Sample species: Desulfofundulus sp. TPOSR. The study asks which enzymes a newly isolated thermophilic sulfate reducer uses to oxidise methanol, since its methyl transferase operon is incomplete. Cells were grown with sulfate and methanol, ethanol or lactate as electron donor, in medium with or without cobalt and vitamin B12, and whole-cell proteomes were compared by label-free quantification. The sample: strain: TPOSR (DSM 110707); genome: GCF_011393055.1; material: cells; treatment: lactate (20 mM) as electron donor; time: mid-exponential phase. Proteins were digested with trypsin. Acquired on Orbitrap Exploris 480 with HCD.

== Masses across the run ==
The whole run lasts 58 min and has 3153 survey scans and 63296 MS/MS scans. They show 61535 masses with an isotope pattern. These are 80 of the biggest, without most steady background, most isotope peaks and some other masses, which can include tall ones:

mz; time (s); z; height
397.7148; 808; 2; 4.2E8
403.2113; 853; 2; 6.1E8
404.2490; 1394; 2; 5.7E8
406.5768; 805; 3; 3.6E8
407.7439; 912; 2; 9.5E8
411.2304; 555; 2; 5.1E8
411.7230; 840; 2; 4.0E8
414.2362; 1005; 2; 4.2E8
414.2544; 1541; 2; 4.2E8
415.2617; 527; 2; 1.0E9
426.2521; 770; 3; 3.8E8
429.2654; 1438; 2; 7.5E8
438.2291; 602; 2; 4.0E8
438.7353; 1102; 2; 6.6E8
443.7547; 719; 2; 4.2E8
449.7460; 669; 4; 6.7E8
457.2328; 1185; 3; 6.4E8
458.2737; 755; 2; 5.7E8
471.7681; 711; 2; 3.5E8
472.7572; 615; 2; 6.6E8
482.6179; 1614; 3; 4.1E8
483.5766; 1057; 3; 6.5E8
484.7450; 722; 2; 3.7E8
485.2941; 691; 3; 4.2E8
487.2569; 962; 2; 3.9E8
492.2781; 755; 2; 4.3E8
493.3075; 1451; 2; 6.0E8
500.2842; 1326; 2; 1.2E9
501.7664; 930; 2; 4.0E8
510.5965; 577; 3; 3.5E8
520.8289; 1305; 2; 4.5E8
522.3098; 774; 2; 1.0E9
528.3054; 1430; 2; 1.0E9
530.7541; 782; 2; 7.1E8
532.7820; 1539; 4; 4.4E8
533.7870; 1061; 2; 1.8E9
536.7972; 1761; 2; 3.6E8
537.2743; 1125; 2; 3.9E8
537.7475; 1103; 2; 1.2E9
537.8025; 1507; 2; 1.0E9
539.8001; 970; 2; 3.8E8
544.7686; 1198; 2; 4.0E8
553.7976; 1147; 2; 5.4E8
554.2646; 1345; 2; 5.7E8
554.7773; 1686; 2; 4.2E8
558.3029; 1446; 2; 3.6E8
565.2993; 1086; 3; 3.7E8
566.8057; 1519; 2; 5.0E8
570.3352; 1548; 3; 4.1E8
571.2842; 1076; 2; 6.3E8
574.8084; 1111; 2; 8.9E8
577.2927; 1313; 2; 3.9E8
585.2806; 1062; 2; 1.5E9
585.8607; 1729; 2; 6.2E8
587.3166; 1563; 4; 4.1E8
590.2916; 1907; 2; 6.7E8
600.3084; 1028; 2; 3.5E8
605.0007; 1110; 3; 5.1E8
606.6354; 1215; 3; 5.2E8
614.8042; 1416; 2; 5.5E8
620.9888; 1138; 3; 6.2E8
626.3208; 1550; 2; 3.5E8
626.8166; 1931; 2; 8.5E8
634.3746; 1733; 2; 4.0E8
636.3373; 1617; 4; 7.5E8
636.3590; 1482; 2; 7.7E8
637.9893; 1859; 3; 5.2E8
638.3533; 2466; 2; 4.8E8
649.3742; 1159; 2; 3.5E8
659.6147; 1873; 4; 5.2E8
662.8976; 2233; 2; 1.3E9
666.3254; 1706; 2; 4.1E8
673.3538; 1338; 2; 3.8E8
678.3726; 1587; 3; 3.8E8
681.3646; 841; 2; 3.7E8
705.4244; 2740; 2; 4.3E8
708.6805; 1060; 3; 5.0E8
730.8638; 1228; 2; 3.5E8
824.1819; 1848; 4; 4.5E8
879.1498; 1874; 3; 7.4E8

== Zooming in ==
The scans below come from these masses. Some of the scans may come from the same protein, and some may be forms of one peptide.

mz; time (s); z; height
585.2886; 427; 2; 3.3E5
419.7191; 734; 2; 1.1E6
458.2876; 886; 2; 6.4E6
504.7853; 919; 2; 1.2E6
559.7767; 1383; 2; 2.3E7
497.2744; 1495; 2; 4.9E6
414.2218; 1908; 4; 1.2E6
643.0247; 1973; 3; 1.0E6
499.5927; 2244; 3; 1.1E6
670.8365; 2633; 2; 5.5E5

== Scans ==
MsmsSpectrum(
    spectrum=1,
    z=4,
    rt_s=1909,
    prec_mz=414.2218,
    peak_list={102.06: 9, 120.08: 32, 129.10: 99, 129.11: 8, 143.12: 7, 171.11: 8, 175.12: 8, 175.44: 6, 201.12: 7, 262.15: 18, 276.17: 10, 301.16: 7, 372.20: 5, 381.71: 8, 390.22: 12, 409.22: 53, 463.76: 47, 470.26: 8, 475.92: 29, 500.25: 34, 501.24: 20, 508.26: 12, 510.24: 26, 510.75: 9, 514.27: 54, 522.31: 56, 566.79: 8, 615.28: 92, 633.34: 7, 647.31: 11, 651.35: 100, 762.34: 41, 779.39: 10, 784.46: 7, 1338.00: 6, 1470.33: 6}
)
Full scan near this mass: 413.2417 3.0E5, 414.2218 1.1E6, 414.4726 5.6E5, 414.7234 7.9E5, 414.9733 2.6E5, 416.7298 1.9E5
Peptide matches:
1. LDERVDFKELFSR [confident, 99%]
From: Small integral membrane protein (SAMN02745219_02203, A0A1M6I550, Desulfofundulus thermosubterraneus)
Fragment matches: [(102.06, "E immonium"), (120.08, "F immonium"), (129.11, "R immonium"), (175.12, "y1"), (201.12, "a2"), (262.15, "y2"), (276.17, "FK internal"), (381.71, "y6-NH3^2"), (390.22, "y6^2"), (409.22, "y3"), (463.76, "y7^2"), (475.92, "y11^3"), (500.25, "DERV internal"), (514.27, "b4"), (522.31, "y4"), (566.79, "b9^2"), (633.34, "y5-H2O"), (651.35, "y5")]

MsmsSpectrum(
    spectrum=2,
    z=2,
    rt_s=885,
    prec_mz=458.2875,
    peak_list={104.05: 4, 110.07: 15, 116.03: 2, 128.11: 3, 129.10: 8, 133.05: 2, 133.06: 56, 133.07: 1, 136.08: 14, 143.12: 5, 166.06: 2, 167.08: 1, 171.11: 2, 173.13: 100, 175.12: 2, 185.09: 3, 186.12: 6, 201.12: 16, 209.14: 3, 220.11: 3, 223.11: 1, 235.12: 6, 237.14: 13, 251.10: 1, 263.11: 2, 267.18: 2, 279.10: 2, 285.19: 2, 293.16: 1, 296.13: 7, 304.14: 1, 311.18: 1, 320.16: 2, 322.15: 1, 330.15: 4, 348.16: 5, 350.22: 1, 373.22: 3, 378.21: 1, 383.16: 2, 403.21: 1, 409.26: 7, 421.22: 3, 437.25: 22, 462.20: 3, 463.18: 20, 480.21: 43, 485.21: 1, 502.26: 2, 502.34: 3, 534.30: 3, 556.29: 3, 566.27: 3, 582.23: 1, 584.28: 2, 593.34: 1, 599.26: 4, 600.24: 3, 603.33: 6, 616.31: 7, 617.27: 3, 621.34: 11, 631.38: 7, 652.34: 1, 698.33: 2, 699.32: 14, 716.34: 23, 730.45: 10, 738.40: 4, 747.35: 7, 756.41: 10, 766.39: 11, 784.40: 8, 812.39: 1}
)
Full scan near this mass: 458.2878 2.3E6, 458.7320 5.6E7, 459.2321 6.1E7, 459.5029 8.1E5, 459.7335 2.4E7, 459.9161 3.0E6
Peptide matches:
1. GKVELLTR [probable, 90%]
From: Transcription attenuation protein MtrB (SAMN02745219_02803, A0A1M6K702, Desulfofundulus thermosubterraneus)
Fragment matches: [(175.12, "y1"), (186.12, "b2"), (267.18, "b3-H2O"), (285.19, "b3"), (502.34, "y4"), (631.38, "y5"), (730.45, "y6")]

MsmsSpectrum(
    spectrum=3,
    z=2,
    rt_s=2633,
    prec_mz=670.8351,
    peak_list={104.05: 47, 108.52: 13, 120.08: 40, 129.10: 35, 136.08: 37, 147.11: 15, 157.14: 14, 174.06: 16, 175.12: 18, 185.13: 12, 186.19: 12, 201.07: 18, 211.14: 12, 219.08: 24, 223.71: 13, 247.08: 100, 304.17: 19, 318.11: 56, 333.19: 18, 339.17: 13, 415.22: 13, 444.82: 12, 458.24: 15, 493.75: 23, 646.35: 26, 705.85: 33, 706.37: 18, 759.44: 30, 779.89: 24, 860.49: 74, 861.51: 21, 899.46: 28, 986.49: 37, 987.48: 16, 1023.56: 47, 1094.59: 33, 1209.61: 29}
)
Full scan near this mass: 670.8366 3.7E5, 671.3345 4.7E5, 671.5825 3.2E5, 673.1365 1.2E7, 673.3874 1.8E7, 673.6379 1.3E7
Peptide matches:
1. MDAYTLAELWK [confident, 99%]
From: Small integral membrane protein (SAMN02745219_02203, A0A1M6I550, Desulfofundulus thermosubterraneus)
Fragment matches: [(104.05, "M immonium"), (129.10, "y1-H2O"), (136.08, "Y immonium"), (147.11, "y1"), (219.08, "a2"), (247.08, "b2"), (318.11, "b3"), (333.19, "y2"), (415.22, "TLAE internal"), (646.35, "y5"), (759.44, "y6"), (860.49, "y7"), (1023.56, "y8"), (1094.59, "y9"), (1209.61, "y10")]

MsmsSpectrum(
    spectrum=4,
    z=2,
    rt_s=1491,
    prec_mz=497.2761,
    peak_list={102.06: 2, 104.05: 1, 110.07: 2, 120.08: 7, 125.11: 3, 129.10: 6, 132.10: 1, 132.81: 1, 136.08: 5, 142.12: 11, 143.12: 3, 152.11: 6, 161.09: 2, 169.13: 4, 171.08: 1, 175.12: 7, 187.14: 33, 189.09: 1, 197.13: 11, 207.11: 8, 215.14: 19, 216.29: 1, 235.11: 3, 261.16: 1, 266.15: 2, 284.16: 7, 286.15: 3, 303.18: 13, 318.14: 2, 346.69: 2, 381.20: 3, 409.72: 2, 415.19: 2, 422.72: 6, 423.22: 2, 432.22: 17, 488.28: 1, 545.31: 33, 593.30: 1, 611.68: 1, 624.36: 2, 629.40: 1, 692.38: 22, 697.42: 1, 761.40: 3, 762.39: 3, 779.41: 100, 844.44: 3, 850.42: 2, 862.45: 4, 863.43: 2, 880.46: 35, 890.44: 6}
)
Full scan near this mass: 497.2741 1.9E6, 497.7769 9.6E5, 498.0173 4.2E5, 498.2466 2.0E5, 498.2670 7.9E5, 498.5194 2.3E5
Peptide matches:
1. LTSFLEQR [confident, 99%]
From: Uncharacterized conserved protein YacL, contains PIN and TRAM domains (SAMN02745219_01604, A0A1M6G2T1, Desulfofundulus thermosubterraneus)
Fragment matches: [(102.06, "E immonium"), (120.08, "F immonium"), (161.09, "TS-CO internal"), (171.08, "TS-H2O internal"), (175.12, "y1"), (187.14, "a2"), (189.09, "TS internal"), (197.13, "b2-H2O"), (207.11, "SF-CO internal"), (215.14, "b2"), (235.11, "SF internal"), (261.16, "FL internal"), (284.16, "b3-H2O"), (286.15, "y2-NH3"), (303.18, "y2"), (346.69, "y5^2"), (381.20, "y6-H2O^2"), (415.19, "y3-NH3"), (432.22, "y3"), (545.31, "y4"), (692.38, "y5"), (761.40, "y6-H2O"), (762.39, "y6-NH3"), (779.41, "y6"), (862.45, "y7-H2O"), (863.43, "y7-NH3"), (880.46, "y7")]

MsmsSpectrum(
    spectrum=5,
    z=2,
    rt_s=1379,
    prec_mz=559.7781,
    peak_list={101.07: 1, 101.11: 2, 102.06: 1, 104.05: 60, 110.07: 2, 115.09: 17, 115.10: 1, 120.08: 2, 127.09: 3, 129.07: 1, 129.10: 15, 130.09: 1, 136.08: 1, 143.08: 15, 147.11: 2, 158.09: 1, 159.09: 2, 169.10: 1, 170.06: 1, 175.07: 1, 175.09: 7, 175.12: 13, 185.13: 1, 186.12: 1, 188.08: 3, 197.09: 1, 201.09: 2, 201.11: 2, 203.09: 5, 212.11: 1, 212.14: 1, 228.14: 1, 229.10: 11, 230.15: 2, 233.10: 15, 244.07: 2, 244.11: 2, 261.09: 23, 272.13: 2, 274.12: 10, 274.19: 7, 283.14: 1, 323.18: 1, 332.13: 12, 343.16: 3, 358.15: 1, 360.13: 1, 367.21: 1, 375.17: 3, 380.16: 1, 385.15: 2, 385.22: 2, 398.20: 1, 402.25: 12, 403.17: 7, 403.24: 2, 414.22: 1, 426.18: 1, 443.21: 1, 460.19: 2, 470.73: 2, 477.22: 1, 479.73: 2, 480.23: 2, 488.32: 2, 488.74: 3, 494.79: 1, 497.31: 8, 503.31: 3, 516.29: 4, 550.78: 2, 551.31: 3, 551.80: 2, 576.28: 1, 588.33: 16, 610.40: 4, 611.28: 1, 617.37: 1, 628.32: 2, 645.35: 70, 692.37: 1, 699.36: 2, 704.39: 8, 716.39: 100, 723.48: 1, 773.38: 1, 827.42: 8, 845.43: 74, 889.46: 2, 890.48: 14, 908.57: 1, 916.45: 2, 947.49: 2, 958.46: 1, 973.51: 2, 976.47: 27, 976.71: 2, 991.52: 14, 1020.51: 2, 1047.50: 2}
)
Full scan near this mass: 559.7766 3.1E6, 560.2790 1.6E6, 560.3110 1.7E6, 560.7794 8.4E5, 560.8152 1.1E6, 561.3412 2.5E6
Peptide matches: unknown

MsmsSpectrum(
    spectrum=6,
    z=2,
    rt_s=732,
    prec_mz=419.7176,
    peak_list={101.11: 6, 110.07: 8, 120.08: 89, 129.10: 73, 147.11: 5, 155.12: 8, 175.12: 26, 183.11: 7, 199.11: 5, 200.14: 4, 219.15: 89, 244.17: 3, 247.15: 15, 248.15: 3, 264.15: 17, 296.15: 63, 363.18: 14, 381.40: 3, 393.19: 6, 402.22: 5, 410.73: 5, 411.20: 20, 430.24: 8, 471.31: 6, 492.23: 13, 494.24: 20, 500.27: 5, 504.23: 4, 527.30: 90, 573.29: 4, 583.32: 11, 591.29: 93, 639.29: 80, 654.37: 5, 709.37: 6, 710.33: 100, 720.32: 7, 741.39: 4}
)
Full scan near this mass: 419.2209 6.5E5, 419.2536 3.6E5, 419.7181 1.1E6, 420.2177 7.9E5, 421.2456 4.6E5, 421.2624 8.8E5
Peptide matches:
1. KAFEMGR [confident, 99%]
From: Indolepyruvate ferredoxin oxidoreductase beta subunit (SAMN02745219_00226, A0A1M6API0, Desulfofundulus thermosubterraneus)
Fragment matches: [(101.11, "a1"), (120.08, "F immonium"), (175.12, "y1"), (183.11, "b2-NH3"), (200.14, "b2"), (363.18, "y3"), (411.20, "precursor-NH3^2"), (492.23, "y4"), (639.29, "y5"), (710.33, "y6")]

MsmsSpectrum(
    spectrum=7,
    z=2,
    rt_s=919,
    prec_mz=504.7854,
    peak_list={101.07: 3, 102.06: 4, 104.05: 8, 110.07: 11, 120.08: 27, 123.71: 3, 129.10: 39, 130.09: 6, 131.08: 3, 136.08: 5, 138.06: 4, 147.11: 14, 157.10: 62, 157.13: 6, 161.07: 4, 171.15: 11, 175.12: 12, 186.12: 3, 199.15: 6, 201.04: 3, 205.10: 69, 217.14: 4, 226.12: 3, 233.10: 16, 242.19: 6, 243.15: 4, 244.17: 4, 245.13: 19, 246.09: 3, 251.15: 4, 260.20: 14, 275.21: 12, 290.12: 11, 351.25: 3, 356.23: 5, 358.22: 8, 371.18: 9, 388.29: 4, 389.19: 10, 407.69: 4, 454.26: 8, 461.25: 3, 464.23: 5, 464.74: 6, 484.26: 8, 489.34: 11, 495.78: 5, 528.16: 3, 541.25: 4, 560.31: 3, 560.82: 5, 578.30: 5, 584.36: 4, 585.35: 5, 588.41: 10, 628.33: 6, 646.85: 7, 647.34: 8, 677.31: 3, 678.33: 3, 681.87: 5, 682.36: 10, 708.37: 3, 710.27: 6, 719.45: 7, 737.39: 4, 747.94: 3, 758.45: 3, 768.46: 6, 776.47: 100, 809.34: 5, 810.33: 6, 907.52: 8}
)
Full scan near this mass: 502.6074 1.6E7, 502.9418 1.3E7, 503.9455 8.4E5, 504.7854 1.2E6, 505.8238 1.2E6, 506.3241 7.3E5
Peptide matches:
1. TMGMVTIKK [confident, 99%]
From: GntR family transcriptional regulator, transcriptional repressor for pyruvate dehydrogenase complex (SAMN02745219_00778, A0A1M6CW18, Desulfofundulus thermosubterraneus)
Fragment matches: [(104.05, "M immonium"), (129.10, "y1-H2O"), (130.09, "y1-NH3"), (147.11, "y1"), (205.10, "a2"), (233.10, "b2"), (242.19, "IK internal"), (275.21, "y2"), (290.12, "b3"), (388.29, "y3"), (389.19, "GMVT internal"), (454.26, "y8^2"), (489.34, "y4"), (495.78, "precursor-H2O^2"), (588.41, "y5"), (719.45, "y6"), (776.47, "y7"), (907.52, "y8")]

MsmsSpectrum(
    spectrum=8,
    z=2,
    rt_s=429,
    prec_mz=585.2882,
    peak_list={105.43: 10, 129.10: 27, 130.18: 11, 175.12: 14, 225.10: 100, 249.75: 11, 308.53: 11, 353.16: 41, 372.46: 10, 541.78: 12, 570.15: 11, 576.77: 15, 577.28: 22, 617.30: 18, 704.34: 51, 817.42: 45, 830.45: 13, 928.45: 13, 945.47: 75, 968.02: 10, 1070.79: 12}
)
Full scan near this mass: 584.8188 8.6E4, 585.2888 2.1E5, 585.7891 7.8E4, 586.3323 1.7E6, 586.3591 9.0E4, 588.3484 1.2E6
Peptide matches:
1. SHQLSGGEAQR [confident, 99%]
From: Tungstate transport system ATP-binding protein (SAMN02745219_01145, A0A1M6E8F4, Desulfofundulus thermosubterraneus)
Fragment matches: [(175.12, "y1"), (225.10, "b2"), (353.16, "b3"), (541.78, "y10^2"), (576.77, "precursor-NH3^2"), (617.30, "y6"), (704.34, "y7"), (817.42, "y8"), (928.45, "y9-NH3"), (945.47, "y9")]

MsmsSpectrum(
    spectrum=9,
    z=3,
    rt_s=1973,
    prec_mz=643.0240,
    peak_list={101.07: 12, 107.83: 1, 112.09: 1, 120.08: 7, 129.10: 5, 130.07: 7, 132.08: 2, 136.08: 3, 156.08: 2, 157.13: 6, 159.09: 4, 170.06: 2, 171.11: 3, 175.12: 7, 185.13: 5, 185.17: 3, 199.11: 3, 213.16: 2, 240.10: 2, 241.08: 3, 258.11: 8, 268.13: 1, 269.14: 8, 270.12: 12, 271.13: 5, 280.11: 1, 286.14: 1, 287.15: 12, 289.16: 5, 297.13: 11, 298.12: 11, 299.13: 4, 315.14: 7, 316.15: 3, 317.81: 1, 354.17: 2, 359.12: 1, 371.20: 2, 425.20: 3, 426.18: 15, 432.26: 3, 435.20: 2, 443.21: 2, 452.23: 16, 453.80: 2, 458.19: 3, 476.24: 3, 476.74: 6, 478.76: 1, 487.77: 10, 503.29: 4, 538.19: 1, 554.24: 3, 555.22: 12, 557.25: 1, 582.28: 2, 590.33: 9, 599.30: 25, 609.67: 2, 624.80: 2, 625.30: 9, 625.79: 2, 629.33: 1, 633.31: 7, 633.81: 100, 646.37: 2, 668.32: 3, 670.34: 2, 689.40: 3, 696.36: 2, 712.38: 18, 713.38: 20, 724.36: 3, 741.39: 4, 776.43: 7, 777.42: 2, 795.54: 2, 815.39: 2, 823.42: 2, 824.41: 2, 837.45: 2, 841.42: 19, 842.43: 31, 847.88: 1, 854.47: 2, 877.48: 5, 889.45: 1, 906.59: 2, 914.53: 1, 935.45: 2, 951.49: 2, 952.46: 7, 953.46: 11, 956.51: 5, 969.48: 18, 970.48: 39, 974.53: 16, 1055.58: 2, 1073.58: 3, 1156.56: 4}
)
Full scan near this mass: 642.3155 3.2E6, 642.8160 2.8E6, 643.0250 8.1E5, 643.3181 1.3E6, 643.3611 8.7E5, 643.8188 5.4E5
Peptide matches:
1. AIVNEDVIVPTSVSAGLSR [confident, 99%]
From: Indolepyruvate ferredoxin oxidoreductase beta subunit (SAMN02745219_00226, A0A1M6API0, Desulfofundulus thermosubterraneus)
Fragment matches: [(112.09, "R-NH3 immonium"), (157.13, "a2"), (175.12, "y1"), (185.13, "b2"), (287.15, "y6-NH3^2"), (432.26, "y4"), (478.76, "y10-H2O^2"), (487.77, "y10^2"), (503.29, "y5"), (590.33, "y6"), (625.30, "b6-NH3"), (689.40, "y7"), (724.36, "b7-NH3"), (741.39, "b7"), (776.43, "y8"), (837.45, "b8-NH3"), (854.47, "b8"), (877.48, "y9"), (956.51, "y10-H2O"), (974.53, "y10"), (1055.58, "y11-H2O"), (1073.58, "y11")]
Probably mixed in: QWQELFYNR (2+), giving y2 289.16, b2 315.14, b3 443.21, y3 452.23, y4 599.30, y5 712.38, y6 841.42, y7 969.48

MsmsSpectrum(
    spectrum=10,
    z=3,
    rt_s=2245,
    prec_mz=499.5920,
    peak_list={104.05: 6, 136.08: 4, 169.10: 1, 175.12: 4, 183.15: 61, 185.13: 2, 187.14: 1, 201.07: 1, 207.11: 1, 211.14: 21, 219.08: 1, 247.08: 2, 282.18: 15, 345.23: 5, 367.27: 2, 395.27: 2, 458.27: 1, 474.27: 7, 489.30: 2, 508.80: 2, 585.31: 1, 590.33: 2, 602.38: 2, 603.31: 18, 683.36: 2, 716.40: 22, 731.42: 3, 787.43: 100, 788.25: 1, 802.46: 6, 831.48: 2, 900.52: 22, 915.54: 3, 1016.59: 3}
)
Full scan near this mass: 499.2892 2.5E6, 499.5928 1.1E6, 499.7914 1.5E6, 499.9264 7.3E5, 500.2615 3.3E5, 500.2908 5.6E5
Against scan 3, this peptide measures about 156.10 Da heavier. Shared peaks include that scan's b2. Shifted by that mass: that scan's y2 to 489.30 (y3 here), y5 to 802.46 (y6 here), y6 to 915.54 (y7 here), y7 to 1016.59 (y8 here).
Peptide matches:
1. MDAYTLAELWKR [probable, 90%]
From: Small integral membrane protein (SAMN02745219_02203, A0A1M6I550, Desulfofundulus thermosubterraneus)
Fragment matches: [(104.05, "M immonium"), (136.08, "Y immonium"), (175.12, "y1"), (219.08, "a2"), (247.08, "b2"), (458.27, "y7^2"), (489.30, "y3"), (508.80, "y8^2"), (590.33, "y9^2"), (602.38, "y4"), (683.36, "y11^2"), (731.42, "y5"), (802.46, "y6"), (915.54, "y7"), (1016.59, "y8")]

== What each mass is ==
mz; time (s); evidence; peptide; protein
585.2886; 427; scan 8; SHQLSGGEAQR; Tungstate transport system ATP-binding protein (A0A1M6E8F4)
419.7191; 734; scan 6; KAFEMGR; Indolepyruvate ferredoxin oxidoreductase beta subunit (A0A1M6API0)
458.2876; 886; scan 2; GKVELLTR; Transcription attenuation protein MtrB (A0A1M6K702)
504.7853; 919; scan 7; TMGMVTIKK; GntR family transcriptional regulator, transcriptional repressor for pyruvate dehydrogenase complex (A0A1M6CW18)
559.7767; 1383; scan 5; unknown; -
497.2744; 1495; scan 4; LTSFLEQR; Uncharacterized conserved protein YacL, contains PIN and TRAM domains (A0A1M6G2T1)
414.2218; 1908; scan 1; LDERVDFKELFSR; Small integral membrane protein (A0A1M6I550)
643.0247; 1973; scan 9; AIVNEDVIVPTSVSAGLSR; Indolepyruvate ferredoxin oxidoreductase beta subunit (A0A1M6API0)
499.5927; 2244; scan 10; MDAYTLAELWKR; Small integral membrane protein (A0A1M6I550)
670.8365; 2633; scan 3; MDAYTLAELWK; Small integral membrane protein (A0A1M6I550)

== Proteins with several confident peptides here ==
- Scans 1, 3 and 10: 3 peptides of Small integral membrane protein (SAMN02745219_02203, A0A1M6I550, Desulfofundulus thermosubterraneus). These scans cover residues 1-12 and 55-67 of its 72 residues.
- Scans 6 and 9: 2 peptides of Indolepyruvate ferredoxin oxidoreductase beta subunit (SAMN02745219_00226, A0A1M6API0, Desulfofundulus thermosubterraneus). These scans cover residues 92-110 and 184-190 of its 196 residues.